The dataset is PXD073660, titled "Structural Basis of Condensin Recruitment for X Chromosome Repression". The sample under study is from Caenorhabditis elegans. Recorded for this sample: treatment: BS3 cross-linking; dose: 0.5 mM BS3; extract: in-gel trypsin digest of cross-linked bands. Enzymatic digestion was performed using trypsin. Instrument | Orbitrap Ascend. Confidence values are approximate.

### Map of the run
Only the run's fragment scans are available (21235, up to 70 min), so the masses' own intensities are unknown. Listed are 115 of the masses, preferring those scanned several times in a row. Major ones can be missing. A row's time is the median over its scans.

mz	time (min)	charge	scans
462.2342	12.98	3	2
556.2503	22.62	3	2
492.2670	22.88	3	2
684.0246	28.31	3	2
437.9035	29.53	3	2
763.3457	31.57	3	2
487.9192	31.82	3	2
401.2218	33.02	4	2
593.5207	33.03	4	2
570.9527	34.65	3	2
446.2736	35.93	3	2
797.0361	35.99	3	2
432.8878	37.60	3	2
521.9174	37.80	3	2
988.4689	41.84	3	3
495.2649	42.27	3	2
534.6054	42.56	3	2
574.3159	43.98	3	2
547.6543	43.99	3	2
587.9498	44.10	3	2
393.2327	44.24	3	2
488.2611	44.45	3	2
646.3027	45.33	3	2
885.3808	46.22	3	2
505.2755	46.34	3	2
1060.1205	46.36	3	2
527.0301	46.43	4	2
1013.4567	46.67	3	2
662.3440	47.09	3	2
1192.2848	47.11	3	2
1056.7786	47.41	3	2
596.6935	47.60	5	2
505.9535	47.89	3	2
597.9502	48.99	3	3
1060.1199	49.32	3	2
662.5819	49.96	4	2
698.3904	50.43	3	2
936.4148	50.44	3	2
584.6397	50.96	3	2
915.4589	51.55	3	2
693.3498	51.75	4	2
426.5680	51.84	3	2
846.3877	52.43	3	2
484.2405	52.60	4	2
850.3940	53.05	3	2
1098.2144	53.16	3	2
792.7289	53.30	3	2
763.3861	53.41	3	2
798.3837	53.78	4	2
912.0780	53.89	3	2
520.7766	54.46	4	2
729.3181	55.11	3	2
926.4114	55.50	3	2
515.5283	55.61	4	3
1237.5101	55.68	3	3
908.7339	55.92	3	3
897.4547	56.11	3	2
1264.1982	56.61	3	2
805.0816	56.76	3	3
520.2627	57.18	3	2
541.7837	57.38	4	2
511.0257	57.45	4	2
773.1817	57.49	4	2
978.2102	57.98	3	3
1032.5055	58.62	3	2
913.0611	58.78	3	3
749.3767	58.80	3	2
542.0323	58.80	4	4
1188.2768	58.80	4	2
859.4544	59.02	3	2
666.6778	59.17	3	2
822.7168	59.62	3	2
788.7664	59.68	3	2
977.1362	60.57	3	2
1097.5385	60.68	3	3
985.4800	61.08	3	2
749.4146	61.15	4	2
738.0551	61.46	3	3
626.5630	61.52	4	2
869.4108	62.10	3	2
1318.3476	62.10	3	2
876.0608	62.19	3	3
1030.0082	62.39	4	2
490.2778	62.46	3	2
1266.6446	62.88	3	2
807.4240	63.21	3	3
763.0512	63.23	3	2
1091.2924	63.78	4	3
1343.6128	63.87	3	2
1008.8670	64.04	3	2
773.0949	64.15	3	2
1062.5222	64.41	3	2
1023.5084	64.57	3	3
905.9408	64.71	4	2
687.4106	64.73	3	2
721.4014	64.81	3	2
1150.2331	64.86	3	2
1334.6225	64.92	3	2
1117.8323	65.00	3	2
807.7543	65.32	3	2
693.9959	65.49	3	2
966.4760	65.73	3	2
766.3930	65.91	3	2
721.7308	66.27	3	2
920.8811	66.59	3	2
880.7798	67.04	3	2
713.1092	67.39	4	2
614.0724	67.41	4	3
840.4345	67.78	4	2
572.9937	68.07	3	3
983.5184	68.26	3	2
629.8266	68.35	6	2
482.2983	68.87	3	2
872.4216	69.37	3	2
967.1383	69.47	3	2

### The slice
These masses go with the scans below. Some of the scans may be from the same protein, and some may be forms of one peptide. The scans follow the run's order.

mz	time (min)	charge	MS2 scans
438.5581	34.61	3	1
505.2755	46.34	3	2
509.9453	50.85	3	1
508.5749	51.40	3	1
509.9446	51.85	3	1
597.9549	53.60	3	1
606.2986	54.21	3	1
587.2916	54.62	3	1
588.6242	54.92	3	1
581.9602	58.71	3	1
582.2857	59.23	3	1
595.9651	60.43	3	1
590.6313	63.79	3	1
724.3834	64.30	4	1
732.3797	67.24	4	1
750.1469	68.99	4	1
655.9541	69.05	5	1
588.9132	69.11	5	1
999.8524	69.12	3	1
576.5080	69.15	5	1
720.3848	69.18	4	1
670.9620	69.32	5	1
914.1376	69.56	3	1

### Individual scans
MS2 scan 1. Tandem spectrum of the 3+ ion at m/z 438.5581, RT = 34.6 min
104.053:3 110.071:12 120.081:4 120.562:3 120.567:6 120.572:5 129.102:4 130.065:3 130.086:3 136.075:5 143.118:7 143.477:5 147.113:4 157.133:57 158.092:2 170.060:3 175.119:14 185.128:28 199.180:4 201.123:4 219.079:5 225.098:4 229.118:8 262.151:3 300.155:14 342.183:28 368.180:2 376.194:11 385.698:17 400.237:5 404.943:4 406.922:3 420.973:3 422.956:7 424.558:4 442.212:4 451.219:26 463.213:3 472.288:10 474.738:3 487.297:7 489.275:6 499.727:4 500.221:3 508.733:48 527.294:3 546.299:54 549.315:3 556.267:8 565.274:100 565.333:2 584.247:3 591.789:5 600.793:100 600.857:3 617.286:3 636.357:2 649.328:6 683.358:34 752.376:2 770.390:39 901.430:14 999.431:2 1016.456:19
Annotation:
175.12  y_1
262.15  y_2
376.19  y_3
489.28  y_4
546.30  y_5
683.36  y_6
342.18  y_6++
770.39  y_7
385.70  y_7++
901.43  y_8
451.22  y_8++
1016.46  y_9
508.73  y_9++
565.27  y_10++
600.79  y_11++
185.13  b_2
158.09  y_1-NH3
752.38  y_7-H2O
442.21  y_8-H2O++
999.43  y_9-NH3
499.73  y_9-H2O++
500.22  y_9-NH3++
556.27  y_10-H2O++
591.79  y_11-H2O++
157.13  a_2
201.12  internal-LD-CO
219.08  internal-MS
225.10  internal-SH
229.12  internal-LD
300.16  internal-ALD
104.05  imm. M
110.07  imm. H
First choice: IALDMSHGINSR
Assignment confidence: 99%
From: Condensin complex subunit 1 (dpy-28, Q9U2M1)

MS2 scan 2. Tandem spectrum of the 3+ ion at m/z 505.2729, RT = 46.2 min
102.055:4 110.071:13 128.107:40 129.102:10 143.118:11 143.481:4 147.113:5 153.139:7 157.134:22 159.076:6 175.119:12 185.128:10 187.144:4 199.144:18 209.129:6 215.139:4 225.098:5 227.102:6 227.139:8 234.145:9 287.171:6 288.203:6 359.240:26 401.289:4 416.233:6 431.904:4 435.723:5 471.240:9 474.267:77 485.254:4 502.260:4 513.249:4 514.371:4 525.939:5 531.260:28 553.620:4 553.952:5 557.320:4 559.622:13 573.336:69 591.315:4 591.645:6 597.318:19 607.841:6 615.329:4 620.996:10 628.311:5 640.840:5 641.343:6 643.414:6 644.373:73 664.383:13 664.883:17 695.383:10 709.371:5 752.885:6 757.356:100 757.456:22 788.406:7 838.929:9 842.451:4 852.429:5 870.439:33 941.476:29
Annotation: none
First choice: no confident match

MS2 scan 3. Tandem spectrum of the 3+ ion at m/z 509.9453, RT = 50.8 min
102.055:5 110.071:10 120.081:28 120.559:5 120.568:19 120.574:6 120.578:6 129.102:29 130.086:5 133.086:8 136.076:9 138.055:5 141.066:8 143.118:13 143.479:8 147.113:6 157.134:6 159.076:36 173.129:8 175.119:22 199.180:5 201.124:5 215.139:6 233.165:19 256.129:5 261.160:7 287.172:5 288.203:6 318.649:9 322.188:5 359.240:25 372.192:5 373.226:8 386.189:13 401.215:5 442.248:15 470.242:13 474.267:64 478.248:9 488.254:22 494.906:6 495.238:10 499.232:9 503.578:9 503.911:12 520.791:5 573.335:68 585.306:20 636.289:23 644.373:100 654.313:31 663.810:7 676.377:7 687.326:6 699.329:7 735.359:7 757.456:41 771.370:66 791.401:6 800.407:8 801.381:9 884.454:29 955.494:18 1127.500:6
Annotation:
175.12  y_1
288.20  y_2
359.24  y_3
474.27  y_4
573.34  y_5
287.17  y_5++
644.37  y_6
757.46  y_7
520.79  y_9++
373.23  b_3
488.25  b_4
585.31  b_5
771.37  b_6
386.19  b_6++
884.45  b_7
955.49  b_8
478.25  b_8++
470.24  b_4-H2O
First choice: KLMDPE[Carbamidomethyl]LAVDALR
Assignment confidence: 75%
From: Condensin complex subunit 1 (dpy-28, Q9U2M1), if the peptide is right

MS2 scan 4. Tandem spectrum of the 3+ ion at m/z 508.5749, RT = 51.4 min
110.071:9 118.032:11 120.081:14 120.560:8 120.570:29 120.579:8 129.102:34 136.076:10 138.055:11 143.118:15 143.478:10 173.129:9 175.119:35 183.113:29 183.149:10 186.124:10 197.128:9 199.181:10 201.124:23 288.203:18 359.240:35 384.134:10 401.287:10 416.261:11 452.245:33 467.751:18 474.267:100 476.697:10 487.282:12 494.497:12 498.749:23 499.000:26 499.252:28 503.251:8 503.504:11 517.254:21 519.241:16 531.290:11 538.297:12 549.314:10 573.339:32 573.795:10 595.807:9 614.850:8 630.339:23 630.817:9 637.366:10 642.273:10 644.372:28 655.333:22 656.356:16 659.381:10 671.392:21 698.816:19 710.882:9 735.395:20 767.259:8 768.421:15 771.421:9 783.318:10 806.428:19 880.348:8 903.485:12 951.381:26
Annotation:
175.12  y_1
288.20  y_2
359.24  y_3
474.27  y_4
573.34  y_5
644.37  y_6
767.26  b_6
384.13  b_6++
880.35  b_7
951.38  b_8
First choice: KLMDPELAVDALR + an iron(III) ion in place of three protons (+52.911 Da) (site open)
Assignment confidence: 90%
From: Condensin complex subunit 1 (dpy-28, Q9U2M1)

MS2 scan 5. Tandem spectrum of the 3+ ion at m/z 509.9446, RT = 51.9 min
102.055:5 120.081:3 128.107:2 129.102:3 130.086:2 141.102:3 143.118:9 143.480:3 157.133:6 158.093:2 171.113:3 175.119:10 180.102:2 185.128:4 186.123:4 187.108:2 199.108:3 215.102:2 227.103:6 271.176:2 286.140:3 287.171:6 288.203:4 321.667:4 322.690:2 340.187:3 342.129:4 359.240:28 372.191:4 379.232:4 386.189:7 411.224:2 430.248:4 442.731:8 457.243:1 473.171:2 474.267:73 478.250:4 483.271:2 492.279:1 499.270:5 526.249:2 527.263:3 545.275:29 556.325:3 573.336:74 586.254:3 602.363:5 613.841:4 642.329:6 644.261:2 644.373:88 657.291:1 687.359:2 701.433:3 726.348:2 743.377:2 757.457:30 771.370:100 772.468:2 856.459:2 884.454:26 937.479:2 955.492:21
Compared with scan 4, this peptide measures about 4.11 Da heavier. Shared peaks include scan 4's y_1, y_2, y_3, y_4, y_5 and y_6. Shifted by that mass, divided by the ion's charge: scan 4's b_6 to 771.37, b_6++ to 386.19, b_7 to 884.45, b_8 to 955.49.
Annotation:
175.12  y_1
288.20  y_2
359.24  y_3
474.27  y_4
573.34  y_5
287.17  y_5++
644.37  y_6
322.69  y_6++
757.46  y_7
379.23  y_7++
492.28  y_9++
430.25  b_3
545.28  b_4
642.33  b_5
321.67  b_5++
771.37  b_6
386.19  b_6++
884.45  b_7
442.73  b_7++
955.49  b_8
478.25  b_8++
158.09  y_1-NH3
271.18  y_2-NH3
457.24  y_4-NH3
483.27  y_9-H2O++
141.10  b_2-H2O++
527.26  b_4-H2O
937.48  b_8-H2O
743.38  a_6
856.46  a_7
143.12  internal-AV-CO
157.13  internal-LA-CO
171.11  internal-AV
185.13  internal-LA
187.11  internal-VD-CO
199.11  internal-PE-CO
215.10  internal-VD
227.10  internal-PE
286.14  internal-AVD
340.19  internal-PEL
342.13  internal-DPE
411.22  internal-PELA
473.17  internal-MDPE
102.06  imm. E
First choice: K[Carbamidomethyl]LMDPELAVDALR
Assignment confidence: 70%
Lower-ranked matches: [Carbamidomethyl]-KLMDPELAVDALR, 15%
Positional isomers that this scan does not fully resolve.
From: Condensin complex subunit 1 (dpy-28, Q9U2M1)

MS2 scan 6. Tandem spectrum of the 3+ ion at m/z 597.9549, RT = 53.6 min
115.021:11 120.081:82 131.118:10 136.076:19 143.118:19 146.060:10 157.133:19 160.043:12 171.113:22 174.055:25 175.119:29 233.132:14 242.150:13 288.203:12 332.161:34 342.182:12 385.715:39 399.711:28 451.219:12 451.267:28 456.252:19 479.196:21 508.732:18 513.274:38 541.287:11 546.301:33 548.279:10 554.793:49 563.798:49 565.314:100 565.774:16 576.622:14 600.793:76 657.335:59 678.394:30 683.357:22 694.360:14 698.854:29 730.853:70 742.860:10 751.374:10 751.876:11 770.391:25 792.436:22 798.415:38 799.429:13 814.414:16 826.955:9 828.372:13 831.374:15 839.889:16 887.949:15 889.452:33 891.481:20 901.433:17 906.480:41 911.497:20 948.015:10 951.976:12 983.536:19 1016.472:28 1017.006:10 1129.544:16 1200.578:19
Relative to scan 1, the neutral mass is about 478.19 Da heavier. The peaks in common include that scan's y_5, y_6, y_6++, y_7, y_8, y_8++, y_9++ and y_11++.
Annotation:
175.12  y_1
546.30  y_5
683.36  y_6
342.18  y_6++
770.39  y_7
901.43  y_8
451.22  y_8++
508.73  y_9++
1129.54  y_10
1200.58  y_11
600.79  y_11++
657.34  y_12++
730.85  y_13++
839.89  y_14++
332.16  b_2
479.20  b_3
698.85  y_13-CH4SO++
831.37  y_14-NH3++
576.62  precursor-CH4SO+++
First choice: LW[Dioxidation]M[Oxidation]IALDMSHGINSR
Assignment confidence: 90%
From: Condensin complex subunit 1 (dpy-28, Q9U2M1)

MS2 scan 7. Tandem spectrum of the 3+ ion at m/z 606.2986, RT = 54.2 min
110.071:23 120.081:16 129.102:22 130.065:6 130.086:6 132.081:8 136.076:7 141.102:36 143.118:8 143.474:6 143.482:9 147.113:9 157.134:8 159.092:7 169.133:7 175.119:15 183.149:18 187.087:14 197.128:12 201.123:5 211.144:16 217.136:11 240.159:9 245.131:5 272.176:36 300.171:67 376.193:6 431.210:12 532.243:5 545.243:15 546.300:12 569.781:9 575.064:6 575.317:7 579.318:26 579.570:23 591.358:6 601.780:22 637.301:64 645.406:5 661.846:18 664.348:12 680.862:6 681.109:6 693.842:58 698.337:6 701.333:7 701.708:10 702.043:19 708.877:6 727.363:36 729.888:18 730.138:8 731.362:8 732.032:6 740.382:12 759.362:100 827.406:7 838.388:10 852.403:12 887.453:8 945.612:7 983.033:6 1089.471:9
Relative to scan 6, this peptide measures about 25.03 Da heavier. Recurring here: that scan's y_1 and y_5. Moved by the same mass, divided by the ion's charge: scan 6's y_14++ to 852.40.
Annotation:
175.12  y_1
376.19  y_3
546.30  y_5
740.38  y_6
827.41  y_7
1089.47  y_9
545.24  y_9++
601.78  y_10++
637.30  y_11++
693.84  y_12++
759.36  y_13++
852.40  y_14++
300.17  b_2
431.21  b_3
569.78  y_10-CH4SO++
661.85  y_12-CH4SO++
727.36  y_13-CH4SO++
272.18  a_2
217.14  internal-MI-CO
245.13  internal-MI
110.07  imm. H
159.09  imm. W
First choice: LWMIALDM[Oxidation]SH[Carbamidomethyl]GINSR
Assignment confidence: 75%
From: Condensin complex subunit 1 (dpy-28, Q9U2M1), if the peptide is right

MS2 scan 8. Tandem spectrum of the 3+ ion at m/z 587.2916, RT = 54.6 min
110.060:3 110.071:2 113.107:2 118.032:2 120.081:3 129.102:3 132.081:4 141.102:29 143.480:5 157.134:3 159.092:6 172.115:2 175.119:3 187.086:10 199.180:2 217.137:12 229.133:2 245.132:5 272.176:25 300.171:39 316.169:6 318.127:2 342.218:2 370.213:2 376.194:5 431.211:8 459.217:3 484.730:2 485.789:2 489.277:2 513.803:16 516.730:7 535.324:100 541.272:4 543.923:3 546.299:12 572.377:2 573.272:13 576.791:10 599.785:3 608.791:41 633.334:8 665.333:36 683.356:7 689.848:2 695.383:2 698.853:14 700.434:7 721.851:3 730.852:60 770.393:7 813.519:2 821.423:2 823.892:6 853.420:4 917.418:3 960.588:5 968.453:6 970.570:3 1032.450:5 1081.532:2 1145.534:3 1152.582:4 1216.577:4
Relative to scan 6, the neutral mass is about 31.99 Da lighter. Shared peaks include that scan's y_1, y_5, y_6, y_7 and y_13++. Shifted by that mass, divided by the ion's charge: scan 6's b_2 to 300.17, y_14++ to 823.89.
Annotation:
175.12  y_1
376.19  y_3
489.28  y_4
546.30  y_5
683.36  y_6
770.39  y_7
917.42  y_8
459.22  y_8++
1032.45  y_9
516.73  y_9++
1145.53  y_10
573.27  y_10++
1216.58  y_11
608.79  y_11++
665.33  y_12++
730.85  y_13++
823.89  y_14++
300.17  b_2
431.21  b_3
968.45  y_9-CH4SO
484.73  y_9-CH4SO++
1081.53  y_10-CH4SO
541.27  y_10-CH4SO++
1152.58  y_11-CH4SO
576.79  y_11-CH4SO++
599.79  y_11-H2O++
633.33  y_12-CH4SO++
698.85  y_13-CH4SO++
721.85  y_13-H2O++
272.18  a_2
217.14  internal-MI-CO
245.13  internal-MI
316.17  internal-MIA
318.13  internal-WM
110.07  imm. H
159.09  imm. W
First choice: LWMIALDM[Oxidation]SHGINSR
Assignment confidence: 99%
From: Condensin complex subunit 1 (dpy-28, Q9U2M1)

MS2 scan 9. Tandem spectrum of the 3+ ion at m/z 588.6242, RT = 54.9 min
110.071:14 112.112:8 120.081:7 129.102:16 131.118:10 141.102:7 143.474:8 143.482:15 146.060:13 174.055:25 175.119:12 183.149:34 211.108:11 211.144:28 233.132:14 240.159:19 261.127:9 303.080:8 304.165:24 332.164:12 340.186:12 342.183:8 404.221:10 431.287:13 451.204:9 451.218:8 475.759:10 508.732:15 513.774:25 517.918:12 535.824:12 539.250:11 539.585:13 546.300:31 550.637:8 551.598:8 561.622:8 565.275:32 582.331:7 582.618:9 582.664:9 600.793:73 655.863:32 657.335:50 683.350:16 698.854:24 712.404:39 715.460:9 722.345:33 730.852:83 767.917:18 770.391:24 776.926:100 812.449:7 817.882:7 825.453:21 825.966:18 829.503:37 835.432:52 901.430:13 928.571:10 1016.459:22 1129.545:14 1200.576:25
Relative to scan 8, this peptide measures about 4.00 Da heavier. Shared peaks include that scan's y_1, y_5, y_7 and y_13++. Moved by the same mass: that scan's b_2 to 304.17.
Annotation:
175.12  y_1
546.30  y_5
342.18  y_6++
770.39  y_7
901.43  y_8
451.22  y_8++
1016.46  y_9
508.73  y_9++
1129.55  y_10
565.28  y_10++
1200.58  y_11
600.79  y_11++
657.34  y_12++
730.85  y_13++
304.17  b_2
451.20  b_3
698.85  y_13-CH4SO++
722.35  y_13-NH3++
582.62  precursor-H2O+++
332.16  internal-M[Oxidation]IA
110.07  imm. H
First choice: LW[Trp->Kynurenin]M[Oxidation]IALDMSHGINSR
Assignment confidence: 90%
From: Condensin complex subunit 1 (dpy-28, Q9U2M1)

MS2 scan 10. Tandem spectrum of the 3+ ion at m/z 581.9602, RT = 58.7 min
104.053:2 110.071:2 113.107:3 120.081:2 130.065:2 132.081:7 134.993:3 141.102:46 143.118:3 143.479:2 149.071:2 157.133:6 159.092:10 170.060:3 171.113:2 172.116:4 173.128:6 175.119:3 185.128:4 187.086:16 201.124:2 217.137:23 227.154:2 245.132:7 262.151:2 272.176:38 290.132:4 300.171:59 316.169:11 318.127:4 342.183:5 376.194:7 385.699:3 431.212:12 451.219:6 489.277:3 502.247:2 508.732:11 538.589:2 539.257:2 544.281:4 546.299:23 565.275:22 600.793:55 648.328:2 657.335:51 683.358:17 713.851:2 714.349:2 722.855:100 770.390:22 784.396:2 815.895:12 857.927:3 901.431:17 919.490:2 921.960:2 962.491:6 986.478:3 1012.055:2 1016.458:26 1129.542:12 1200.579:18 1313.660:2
Compared with scan 8, the neutral mass is about 15.99 Da lighter. Recurring here: that scan's b_2, b_3, y_1, y_3, y_4, y_5, y_6 and y_7. Shifted by that mass, divided by the ion's charge: scan 8's y_8 to 901.43, y_8++ to 451.22, y_9 to 1016.46, y_9++ to 508.73, y_10 to 1129.54.
Annotation:
175.12  y_1
262.15  y_2
376.19  y_3
489.28  y_4
546.30  y_5
683.36  y_6
342.18  y_6++
770.39  y_7
385.70  y_7++
901.43  y_8
451.22  y_8++
1016.46  y_9
508.73  y_9++
1129.54  y_10
565.28  y_10++
1200.58  y_11
600.79  y_11++
1313.66  y_12
657.34  y_12++
722.86  y_13++
815.90  y_14++
300.17  b_2
431.21  b_3
648.33  y_12-H2O++
713.85  y_13-H2O++
714.35  y_13-NH3++
272.18  a_2
143.12  internal-GI-CO
157.13  internal-IA-CO
171.11  internal-GI
185.13  internal-IA
217.14  internal-MI-CO
245.13  internal-MI
290.13  internal-WM-CO
316.17  internal-MIA
318.13  internal-WM
502.25  internal-WMIA
104.05  imm. M
110.07  imm. H
159.09  imm. W
First choice: LWMIALDMSHGINSR
Assignment confidence: 99%
From: Condensin complex subunit 1 (dpy-28, Q9U2M1)

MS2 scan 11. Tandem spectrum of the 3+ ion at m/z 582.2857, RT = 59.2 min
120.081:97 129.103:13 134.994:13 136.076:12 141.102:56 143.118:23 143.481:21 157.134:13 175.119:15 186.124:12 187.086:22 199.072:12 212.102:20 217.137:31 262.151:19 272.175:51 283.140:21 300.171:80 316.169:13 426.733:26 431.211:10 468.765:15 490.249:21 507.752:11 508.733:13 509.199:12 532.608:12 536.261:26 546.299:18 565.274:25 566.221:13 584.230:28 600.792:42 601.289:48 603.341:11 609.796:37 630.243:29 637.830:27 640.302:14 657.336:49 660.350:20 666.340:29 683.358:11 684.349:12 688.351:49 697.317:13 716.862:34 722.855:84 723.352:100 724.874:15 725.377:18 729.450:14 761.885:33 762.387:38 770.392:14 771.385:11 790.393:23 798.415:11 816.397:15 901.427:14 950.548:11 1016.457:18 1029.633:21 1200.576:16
Annotation:
175.12  y_1
262.15  y_2
546.30  y_5
683.36  y_6
770.39  y_7
901.43  y_8
1016.46  y_9
508.73  y_9++
565.27  y_10++
1200.58  y_11
600.79  y_11++
657.34  y_12++
722.86  y_13++
300.17  b_2
431.21  b_3
272.18  a_2
316.17  internal-MIA
601.29  y_11++ M+1
723.35  y_13++ M+1
First choice: LWMIALDMSHGINSR selected as M+1
Assignment confidence: 45%
From: Condensin complex subunit 1 (dpy-28, Q9U2M1), if the peptide is right

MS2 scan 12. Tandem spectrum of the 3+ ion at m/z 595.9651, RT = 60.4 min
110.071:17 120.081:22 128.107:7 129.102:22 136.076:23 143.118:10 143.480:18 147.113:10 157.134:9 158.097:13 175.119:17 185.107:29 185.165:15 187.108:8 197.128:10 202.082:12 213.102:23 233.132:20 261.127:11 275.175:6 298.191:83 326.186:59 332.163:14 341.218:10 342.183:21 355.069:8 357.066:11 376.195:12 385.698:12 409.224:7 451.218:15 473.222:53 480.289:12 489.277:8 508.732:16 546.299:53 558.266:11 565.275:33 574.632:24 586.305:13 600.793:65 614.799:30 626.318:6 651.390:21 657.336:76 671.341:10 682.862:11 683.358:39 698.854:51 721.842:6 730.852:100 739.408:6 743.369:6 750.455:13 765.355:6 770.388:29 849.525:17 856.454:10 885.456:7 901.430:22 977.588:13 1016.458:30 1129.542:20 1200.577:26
Relative to scan 8, the neutral mass is about 26.02 Da heavier. Recurring here: that scan's y_1, y_3, y_4, y_5, y_6, y_7 and y_13++. Moved by the same mass: that scan's b_2 to 326.19.
Annotation:
175.12  y_1
376.20  y_3
489.28  y_4
546.30  y_5
683.36  y_6
342.18  y_6++
770.39  y_7
385.70  y_7++
901.43  y_8
451.22  y_8++
1016.46  y_9
508.73  y_9++
1129.54  y_10
565.28  y_10++
1200.58  y_11
600.79  y_11++
730.85  y_13++
326.19  b_2
473.22  b_3
586.31  b_4
657.34  b_5
885.46  b_7
698.85  y_13-CH4SO++
721.84  y_13-H2O++
409.22  b_3-CH4SO
298.19  a_2
574.63  precursor-CH4SO+++
202.08  internal-NS
233.13  internal-M[Oxidation]I-CO
261.13  internal-M[Oxidation]I
332.16  internal-M[Oxidation]IA
110.07  imm. H
First choice: [Delta:H(2)C(2)]-LWM[Oxidation]IALDMSHGINSR
Assignment confidence: 85%
From: Condensin complex subunit 1 (dpy-28, Q9U2M1)

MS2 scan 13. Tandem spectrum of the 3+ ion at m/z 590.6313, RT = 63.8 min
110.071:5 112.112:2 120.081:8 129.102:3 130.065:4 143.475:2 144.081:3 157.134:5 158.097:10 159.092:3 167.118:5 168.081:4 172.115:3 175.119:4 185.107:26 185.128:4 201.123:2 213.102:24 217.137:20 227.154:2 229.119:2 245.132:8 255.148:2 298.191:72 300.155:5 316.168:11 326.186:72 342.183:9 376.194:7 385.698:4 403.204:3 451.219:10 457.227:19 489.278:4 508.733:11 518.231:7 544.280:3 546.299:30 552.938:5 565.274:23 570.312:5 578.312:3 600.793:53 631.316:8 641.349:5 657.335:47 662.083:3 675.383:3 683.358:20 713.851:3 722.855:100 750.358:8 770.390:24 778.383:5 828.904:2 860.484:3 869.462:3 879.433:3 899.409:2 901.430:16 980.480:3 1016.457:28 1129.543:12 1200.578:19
Compared with scan 12, the neutral mass is about 16.00 Da lighter. Shared peaks include scan 12's y_8, y_8++, y_9, y_9++, y_10, y_10++, y_11 and y_11++. Moved by the same mass, divided by the ion's charge: scan 12's b_3 to 457.23, b_4 to 570.31, b_5 to 641.35, b_7 to 869.46, y_13++ to 722.86.
Annotation:
175.12  y_1
376.19  y_3
489.28  y_4
546.30  y_5
683.36  y_6
342.18  y_6++
770.39  y_7
385.70  y_7++
901.43  y_8
451.22  y_8++
1016.46  y_9
508.73  y_9++
1129.54  y_10
565.27  y_10++
1200.58  y_11
600.79  y_11++
657.34  y_12++
722.86  y_13++
326.19  b_2
457.23  b_3
570.31  b_4
641.35  b_5
869.46  b_7
713.85  y_13-H2O++
112.11  a_1
298.19  a_2
157.13  internal-IA-CO
185.13  internal-IA
201.12  internal-LD-CO
217.14  internal-MI-CO
229.12  internal-LD
245.13  internal-MI
300.16  internal-ALD
316.17  internal-MIA
110.07  imm. H
159.09  imm. W
First choice: [Delta:H(2)C(2)]-LWMIALDMSHGINSR
Assignment confidence: 55%
From: Condensin complex subunit 1 (dpy-28, Q9U2M1), if the peptide is right

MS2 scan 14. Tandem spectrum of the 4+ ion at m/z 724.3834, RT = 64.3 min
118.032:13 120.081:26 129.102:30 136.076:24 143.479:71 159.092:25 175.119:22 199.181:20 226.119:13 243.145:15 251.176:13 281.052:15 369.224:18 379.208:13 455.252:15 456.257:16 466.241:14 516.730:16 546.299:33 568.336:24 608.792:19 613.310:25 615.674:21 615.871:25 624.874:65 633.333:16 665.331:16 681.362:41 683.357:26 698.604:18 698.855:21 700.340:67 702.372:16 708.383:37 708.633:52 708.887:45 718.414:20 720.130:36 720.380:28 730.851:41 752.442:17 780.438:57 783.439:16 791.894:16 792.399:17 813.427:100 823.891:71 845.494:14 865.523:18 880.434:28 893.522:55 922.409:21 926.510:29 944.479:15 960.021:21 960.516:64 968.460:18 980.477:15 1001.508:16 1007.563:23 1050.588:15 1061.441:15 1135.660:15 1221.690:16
Against scan 8, this peptide measures about 1134.65 Da heavier. Recurring here: scan 8's y_1, y_5, y_6, y_9++, y_11++, y_12++, y_13++ and y_14++.
Annotation:
175.12  y_1
546.30  y_5
683.36  y_6
516.73  y_9++
608.79  y_11++
665.33  y_12++
730.85  y_13++
823.89  y_14++
880.43  y_15++
944.48  y_16++
1001.51  y_17++
681.36  b_6
780.44  b_7
893.52  b_8
1007.56  b_9
1135.66  b_10
568.34  b_10++
624.87  b_11++
783.44  b_13++
968.46  y_9-CH4SO
633.33  y_12-CH4SO++
698.86  y_13-CH4SO++
791.89  y_14-CH4SO++
615.87  b_11-H2O++
752.44  a_7
865.52  a_8
708.38  precursor-CH4SO++++
720.13  precursor-NH3++++
159.09  imm. W
708.63  precursor-CH4SO++++ M+1
708.89  precursor-CH4SO++++ M+2
720.38  precursor-NH3++++ M+1
792.40  y_14-CH4SO++ M+1
First choice: RPIEANVINKLWMIALDM[Oxidation]SHGINSR
Assignment confidence: 99%
From: Condensin complex subunit 1 (dpy-28, Q9U2M1)

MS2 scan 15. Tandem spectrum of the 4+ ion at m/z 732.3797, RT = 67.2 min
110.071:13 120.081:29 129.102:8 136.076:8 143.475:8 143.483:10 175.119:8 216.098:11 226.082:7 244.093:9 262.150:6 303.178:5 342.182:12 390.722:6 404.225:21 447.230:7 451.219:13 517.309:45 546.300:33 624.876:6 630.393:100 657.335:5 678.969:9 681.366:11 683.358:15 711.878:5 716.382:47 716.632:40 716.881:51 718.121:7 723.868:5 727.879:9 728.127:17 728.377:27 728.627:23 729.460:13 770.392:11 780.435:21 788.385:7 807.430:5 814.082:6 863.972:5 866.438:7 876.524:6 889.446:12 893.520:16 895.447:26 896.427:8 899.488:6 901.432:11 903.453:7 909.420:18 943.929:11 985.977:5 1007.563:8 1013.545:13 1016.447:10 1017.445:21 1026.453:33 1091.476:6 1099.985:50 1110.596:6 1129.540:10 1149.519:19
Relative to scan 14, this peptide measures about 31.99 Da heavier. Recurring here: that scan's b_6, b_7, b_8, b_9, b_11++, y_1, y_5 and y_6. Shifted by that mass, divided by the ion's charge: scan 14's y_15++ to 896.43.
Annotation:
175.12  y_1
262.15  y_2
546.30  y_5
683.36  y_6
342.18  y_6++
770.39  y_7
901.43  y_8
451.22  y_8++
1016.45  y_9
1129.54  y_10
657.34  y_12++
896.43  y_15++
681.37  b_6
780.44  b_7
390.72  b_7++
893.52  b_8
1007.56  b_9
624.88  b_11++
807.43  b_13++
863.97  b_14++
899.49  b_15++
1013.55  b_17++
716.38  precursor-CH4SO++++
727.88  precursor-H2O++++
728.13  precursor-NH3++++
110.07  imm. H
716.63  precursor-CH4SO++++ M+1
716.88  precursor-CH4SO++++ M+2
728.38  precursor-NH3++++ M+1
728.63  precursor-NH3++++ M+2
First choice: RPIEANVINKLW[Dioxidation]M[Oxidation]IALDMSHGINSR
Assignment confidence: 90%
From: Condensin complex subunit 1 (dpy-28, Q9U2M1)

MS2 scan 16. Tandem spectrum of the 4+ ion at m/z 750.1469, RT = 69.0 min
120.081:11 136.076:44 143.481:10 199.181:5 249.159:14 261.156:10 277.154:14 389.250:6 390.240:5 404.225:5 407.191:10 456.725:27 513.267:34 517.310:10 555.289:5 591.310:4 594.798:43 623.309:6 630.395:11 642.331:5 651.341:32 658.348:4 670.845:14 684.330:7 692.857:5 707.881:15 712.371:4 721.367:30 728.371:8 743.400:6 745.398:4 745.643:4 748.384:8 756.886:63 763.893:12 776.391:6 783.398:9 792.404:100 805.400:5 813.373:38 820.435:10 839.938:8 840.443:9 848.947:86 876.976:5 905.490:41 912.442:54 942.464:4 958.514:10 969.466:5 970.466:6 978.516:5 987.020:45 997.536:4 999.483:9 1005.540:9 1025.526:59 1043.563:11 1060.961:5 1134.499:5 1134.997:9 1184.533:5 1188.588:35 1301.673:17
Annotation:
261.16  y_2
389.25  y_3
591.31  y_5
805.40  y_7
999.48  y_8
670.85  y_11++
721.37  y_12++
756.89  y_13++
792.40  y_14++
848.95  y_15++
905.49  y_16++
987.02  y_17++
658.35  y_17+++
1043.56  y_18++
555.29  b_5
684.33  b_6
813.37  b_7
407.19  b_7++
912.44  b_8
456.73  b_8++
1025.53  b_9
513.27  b_9++
1188.59  b_10
594.80  b_10++
1301.67  b_11
651.34  b_11++
707.88  b_12++
743.40  b_13++
783.40  y_14-H2O++
839.94  y_15-H2O++
978.52  y_17-NH3++
642.33  b_11-H2O++
820.44  b_15-H2O++
997.54  a_9
745.64  precursor-H2O++++
249.16  internal-IY-CO
277.15  internal-IY
390.24  internal-IYL
136.08  imm. Y
840.44  y_15-H2O++ M+1
First choice: DRPSVEEVIYLLAATELVH[Carbamidomethyl]VDSDKNK
Assignment confidence: 50%
Lower-ranked matches: DRPSVEEVIYLLAATE[Carbamidomethyl]LVHVDSDKNK, 20%
Positional isomers that this scan does not fully resolve.
From: Condensin complex subunit 1 (dpy-28, Q9U2M1), if the peptide is right

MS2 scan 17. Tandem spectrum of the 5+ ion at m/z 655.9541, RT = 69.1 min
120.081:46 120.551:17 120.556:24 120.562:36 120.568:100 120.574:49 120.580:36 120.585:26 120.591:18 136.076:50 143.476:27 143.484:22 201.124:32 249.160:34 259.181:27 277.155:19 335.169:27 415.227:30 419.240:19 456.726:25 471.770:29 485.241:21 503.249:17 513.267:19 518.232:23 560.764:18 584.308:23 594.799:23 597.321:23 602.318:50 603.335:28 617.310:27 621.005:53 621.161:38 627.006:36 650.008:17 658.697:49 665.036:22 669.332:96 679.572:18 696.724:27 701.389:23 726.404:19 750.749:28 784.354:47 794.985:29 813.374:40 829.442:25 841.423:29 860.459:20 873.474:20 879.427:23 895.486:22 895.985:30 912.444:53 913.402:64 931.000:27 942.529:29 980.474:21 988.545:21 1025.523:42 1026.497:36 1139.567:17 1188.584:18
Annotation:
860.46  y_15++
895.99  y_16++
696.72  y_19+++
813.37  b_7
912.44  b_8
456.73  b_8++
1025.52  b_9
513.27  b_9++
1188.58  b_10
594.80  b_10++
829.44  b_15++
136.08  imm. Y
First choice: DRPSVEEVIYLLAATELVHVDSDKN[Ammonia-loss]KVPR
Assignment confidence: 30%
From: Condensin complex subunit 1 (dpy-28, Q9U2M1), if the peptide is right

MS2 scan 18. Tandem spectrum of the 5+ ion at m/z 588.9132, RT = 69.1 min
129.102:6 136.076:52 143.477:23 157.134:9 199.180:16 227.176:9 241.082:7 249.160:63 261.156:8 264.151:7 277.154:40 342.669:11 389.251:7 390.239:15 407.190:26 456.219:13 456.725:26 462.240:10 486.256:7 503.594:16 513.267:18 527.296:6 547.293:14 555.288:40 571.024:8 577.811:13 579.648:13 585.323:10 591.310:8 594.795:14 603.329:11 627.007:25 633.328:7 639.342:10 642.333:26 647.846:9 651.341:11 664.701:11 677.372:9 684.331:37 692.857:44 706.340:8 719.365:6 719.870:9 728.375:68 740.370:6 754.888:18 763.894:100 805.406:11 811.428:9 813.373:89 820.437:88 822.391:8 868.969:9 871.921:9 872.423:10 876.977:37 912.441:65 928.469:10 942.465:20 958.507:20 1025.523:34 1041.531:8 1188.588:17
Annotation:
261.16  y_2
389.25  y_3
591.31  y_5
706.34  y_6
805.41  y_7
942.47  y_8
1041.53  y_9
577.81  y_10++
642.33  y_11++
692.86  y_12++
462.24  y_12+++
728.38  y_13++
763.89  y_14++
820.44  y_15++
547.29  y_15+++
876.98  y_16++
958.51  y_17++
639.34  y_17+++
456.22  b_4
555.29  b_5
684.33  b_6
342.67  b_6++
813.37  b_7
407.19  b_7++
912.44  b_8
456.73  b_8++
1025.52  b_9
513.27  b_9++
1188.59  b_10
594.80  b_10++
651.34  b_11++
129.10  y_1-H2O
633.33  y_11-H2O++
719.37  y_13-H2O++
754.89  y_14-H2O++
811.43  y_15-H2O++
527.30  a_5
199.18  internal-LL-CO
227.18  internal-LL
249.16  internal-IY-CO
277.15  internal-IY
390.24  internal-IYL
136.08  imm. Y
719.87  y_13-H2O++ M+1
First choice: DRPSVEEVIYLLAATELVHVDSDKNK
Assignment confidence: 99%
From: Condensin complex subunit 1 (dpy-28, Q9U2M1)

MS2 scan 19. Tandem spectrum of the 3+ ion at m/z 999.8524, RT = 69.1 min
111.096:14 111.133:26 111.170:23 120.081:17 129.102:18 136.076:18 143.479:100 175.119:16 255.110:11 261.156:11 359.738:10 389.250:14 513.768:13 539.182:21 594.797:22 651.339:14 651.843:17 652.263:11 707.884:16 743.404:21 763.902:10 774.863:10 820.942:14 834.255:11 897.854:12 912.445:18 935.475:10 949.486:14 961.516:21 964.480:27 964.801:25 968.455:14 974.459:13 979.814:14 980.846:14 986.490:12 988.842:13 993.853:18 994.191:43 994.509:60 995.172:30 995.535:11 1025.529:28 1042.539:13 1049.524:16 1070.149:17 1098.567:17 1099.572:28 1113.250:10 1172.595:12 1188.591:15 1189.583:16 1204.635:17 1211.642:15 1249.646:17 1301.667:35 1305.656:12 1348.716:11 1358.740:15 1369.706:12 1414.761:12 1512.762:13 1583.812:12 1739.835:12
Annotation:
261.16  y_2
389.25  y_3
1098.57  y_9
1211.64  y_10
1512.76  y_13
1583.81  y_14
961.52  y_25+++
912.45  b_8
1025.53  b_9
1188.59  b_10
594.80  b_10++
1301.67  b_11
651.34  b_11++
1414.76  b_12
707.88  b_12++
743.40  b_13++
129.10  y_1-H2O
255.11  b_2-NH3
820.94  b_15-NH3++
993.85  precursor-H2O+++
994.19  precursor-NH3+++
136.08  imm. Y
651.84  b_11++ M+1
First choice: DRPSVEEVIYLLAATELVH[Carbamidomethyl]VDSDKNK
Assignment confidence: 20%
Lower-ranked matches: DRPSVEEVIYLLAATELVHVDSD[Carbamidomethyl]KNK, 10%; DRPSVEEVIYLLAATELVHVD[Carbamidomethyl]SDKNK, 5%
Positional isomers that this scan does not fully resolve.
From: Condensin complex subunit 1 (dpy-28, Q9U2M1), if the peptide is right

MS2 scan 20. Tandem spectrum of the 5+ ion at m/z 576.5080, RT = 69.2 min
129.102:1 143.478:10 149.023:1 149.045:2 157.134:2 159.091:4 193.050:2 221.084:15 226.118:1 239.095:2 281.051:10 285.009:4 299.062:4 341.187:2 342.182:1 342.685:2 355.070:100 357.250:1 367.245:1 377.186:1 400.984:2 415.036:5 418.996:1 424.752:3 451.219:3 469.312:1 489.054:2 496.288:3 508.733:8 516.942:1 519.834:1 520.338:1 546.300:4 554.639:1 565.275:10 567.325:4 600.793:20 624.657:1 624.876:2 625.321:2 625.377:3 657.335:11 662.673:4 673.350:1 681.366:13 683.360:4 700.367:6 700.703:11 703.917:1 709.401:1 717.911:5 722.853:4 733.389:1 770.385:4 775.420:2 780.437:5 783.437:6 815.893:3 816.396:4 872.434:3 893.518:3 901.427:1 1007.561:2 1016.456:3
Compared with scan 14, this peptide measures about 16.00 Da lighter. The peaks in common include that scan's b_6, b_7, b_8, b_9, b_11++, b_13++, y_5 and y_6. Moved by the same mass, divided by the ion's charge: that scan's y_9++ to 508.73, y_11++ to 600.79, y_12++ to 657.34, y_13++ to 722.85, y_14++ to 815.89.
Annotation:
546.30  y_5
683.36  y_6
342.18  y_6++
770.39  y_7
901.43  y_8
451.22  y_8++
1016.46  y_9
508.73  y_9++
565.28  y_10++
377.19  y_10+++
600.79  y_11++
657.34  y_12++
722.85  y_13++
815.89  y_14++
872.43  y_15++
624.66  y_16+++
662.67  y_17+++
700.37  y_18+++
733.39  y_19+++
367.25  b_3
496.29  b_4
567.33  b_5
681.37  b_6
341.19  b_6++
780.44  b_7
893.52  b_8
1007.56  b_9
624.88  b_11++
717.91  b_12++
783.44  b_13++
709.40  b_12-NH3++
469.31  internal-INKL
159.09  imm. W
625.38  b_11++ M+1
700.70  y_18+++ M+1
816.40  y_14++ M+1
First choice: RPIEANVINKLWMIALDMSHGINSR
Assignment confidence: 99%
From: Condensin complex subunit 1 (dpy-28, Q9U2M1)

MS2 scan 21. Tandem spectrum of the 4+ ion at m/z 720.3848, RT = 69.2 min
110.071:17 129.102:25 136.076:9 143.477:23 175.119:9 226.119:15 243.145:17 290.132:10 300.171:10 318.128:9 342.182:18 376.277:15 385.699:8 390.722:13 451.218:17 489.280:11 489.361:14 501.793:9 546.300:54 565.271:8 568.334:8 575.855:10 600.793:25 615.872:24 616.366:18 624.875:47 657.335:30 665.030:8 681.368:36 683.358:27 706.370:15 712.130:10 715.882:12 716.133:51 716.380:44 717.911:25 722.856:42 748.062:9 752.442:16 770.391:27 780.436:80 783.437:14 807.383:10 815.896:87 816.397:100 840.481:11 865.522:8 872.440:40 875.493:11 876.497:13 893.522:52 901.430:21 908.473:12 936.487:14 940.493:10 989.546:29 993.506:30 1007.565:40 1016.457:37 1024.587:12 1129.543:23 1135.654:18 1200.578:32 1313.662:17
The same neutral mass as scan 20, in a different charge state and at about the same time. Recurring here: scan 20's y_8++, y_9, y_10++, y_11++, y_12++, y_13++, y_14++ and y_15++.
Annotation:
175.12  y_1
489.28  y_4
546.30  y_5
683.36  y_6
342.18  y_6++
770.39  y_7
385.70  y_7++
901.43  y_8
451.22  y_8++
1016.46  y_9
1129.54  y_10
565.27  y_10++
1200.58  y_11
600.79  y_11++
1313.66  y_12
657.34  y_12++
722.86  y_13++
815.90  y_14++
872.44  y_15++
936.49  y_16++
993.51  y_17++
681.37  b_6
780.44  b_7
390.72  b_7++
893.52  b_8
1007.57  b_9
1135.65  b_10
568.33  b_10++
624.88  b_11++
717.91  b_12++
783.44  b_13++
875.49  b_15++
989.55  b_17++
807.38  y_14-NH3++
876.50  b_8-NH3
615.87  b_11-H2O++
616.37  b_11-NH3++
752.44  a_7
865.52  a_8
715.88  precursor-H2O++++
716.13  precursor-NH3++++
243.15  internal-NK
290.13  internal-WM-CO
300.17  internal-LW
318.13  internal-WM
110.07  imm. H
716.38  precursor-NH3++++ M+1
816.40  y_14++ M+1
First choice: RPIEANVINKLWMIALDMSHGINSR
Assignment confidence: 99%
From: Condensin complex subunit 1 (dpy-28, Q9U2M1)

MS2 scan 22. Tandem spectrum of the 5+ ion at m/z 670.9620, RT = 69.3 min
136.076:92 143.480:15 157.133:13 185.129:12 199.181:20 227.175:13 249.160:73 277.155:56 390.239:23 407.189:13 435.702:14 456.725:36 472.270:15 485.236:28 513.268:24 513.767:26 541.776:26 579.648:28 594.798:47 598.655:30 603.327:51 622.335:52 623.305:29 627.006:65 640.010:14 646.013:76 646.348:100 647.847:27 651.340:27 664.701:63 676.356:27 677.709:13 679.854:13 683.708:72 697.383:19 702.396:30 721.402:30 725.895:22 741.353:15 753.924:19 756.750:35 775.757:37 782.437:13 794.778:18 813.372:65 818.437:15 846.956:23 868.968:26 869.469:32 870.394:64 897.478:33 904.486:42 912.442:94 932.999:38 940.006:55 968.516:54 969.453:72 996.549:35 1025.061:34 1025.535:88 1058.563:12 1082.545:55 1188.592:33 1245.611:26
Annotation: none
First choice: unidentified

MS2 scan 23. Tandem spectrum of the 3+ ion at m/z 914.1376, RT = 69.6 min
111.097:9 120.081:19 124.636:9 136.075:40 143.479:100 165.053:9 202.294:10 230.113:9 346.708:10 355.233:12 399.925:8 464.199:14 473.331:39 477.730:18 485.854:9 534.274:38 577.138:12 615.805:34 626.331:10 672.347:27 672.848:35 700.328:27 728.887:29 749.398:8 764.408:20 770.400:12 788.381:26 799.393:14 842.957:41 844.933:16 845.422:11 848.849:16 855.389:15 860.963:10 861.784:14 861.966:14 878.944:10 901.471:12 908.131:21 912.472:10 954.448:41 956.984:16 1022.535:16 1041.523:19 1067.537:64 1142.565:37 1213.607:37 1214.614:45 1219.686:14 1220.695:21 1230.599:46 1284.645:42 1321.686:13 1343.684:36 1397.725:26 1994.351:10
Annotation: none
First choice: none found

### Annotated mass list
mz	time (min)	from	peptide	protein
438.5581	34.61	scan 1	IALDMSHGINSR	dpy-28
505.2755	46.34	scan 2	unlabelled	-
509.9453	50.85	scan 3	KLMDPE[Carbamidomethyl]LAVDALR (uncertain)	dpy-28, if the peptide is right
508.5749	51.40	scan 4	KLMDPELAVDALR and an iron(III) ion in place of three protons (+52.911 Da), position not fixed by the fragments	dpy-28
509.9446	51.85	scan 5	K[Carbamidomethyl]LMDPELAVDALR (site uncertain)	dpy-28
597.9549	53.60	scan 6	LW[Dioxidation]M[Oxidation]IALDMSHGINSR	dpy-28
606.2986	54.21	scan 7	LWMIALDM[Oxidation]SH[Carbamidomethyl]GINSR (uncertain)	dpy-28, if the peptide is right
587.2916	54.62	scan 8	LWMIALDM[Oxidation]SHGINSR	dpy-28
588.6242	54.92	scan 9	LW[Trp->Kynurenin]M[Oxidation]IALDMSHGINSR	dpy-28
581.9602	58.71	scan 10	LWMIALDMSHGINSR	dpy-28
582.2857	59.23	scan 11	LWMIALDMSHGINSR selected as M+1 (only a guess)	dpy-28, if the peptide is right
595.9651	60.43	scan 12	[Delta:H(2)C(2)]-LWM[Oxidation]IALDMSHGINSR	dpy-28
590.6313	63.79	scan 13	[Delta:H(2)C(2)]-LWMIALDMSHGINSR (uncertain)	dpy-28, if the peptide is right
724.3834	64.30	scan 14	RPIEANVINKLWMIALDM[Oxidation]SHGINSR	dpy-28
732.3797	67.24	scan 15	RPIEANVINKLW[Dioxidation]M[Oxidation]IALDMSHGINSR	dpy-28
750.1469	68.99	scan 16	DRPSVEEVIYLLAATELVH[Carbamidomethyl]VDSDKNK (only a guess)	dpy-28, if the peptide is right
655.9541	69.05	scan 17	DRPSVEEVIYLLAATELVHVDSDKN[Ammonia-loss]KVPR (only a guess)	dpy-28, if the peptide is right
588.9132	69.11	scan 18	DRPSVEEVIYLLAATELVHVDSDKNK	dpy-28
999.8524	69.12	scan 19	DRPSVEEVIYLLAATELVH[Carbamidomethyl]VDSDKNK (only a guess)	dpy-28, if the peptide is right
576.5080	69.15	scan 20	RPIEANVINKLWMIALDMSHGINSR	dpy-28
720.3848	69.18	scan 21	RPIEANVINKLWMIALDMSHGINSR	dpy-28
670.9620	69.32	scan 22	unlabelled	-
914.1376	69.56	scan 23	unlabelled	-

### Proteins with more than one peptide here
- Scans 1, 4, 5, 6, 8, 9, 10, 12, 14, 15, 18, 20 and 21: 5 peptides of Condensin complex subunit 1 (dpy-28, Q9U2M1). These scans cover residues 796-821, 827-851 and 882-894 of its 1499 residues. Scans 3, 7, 11, 13, 16, 17 and 19 may belong here too.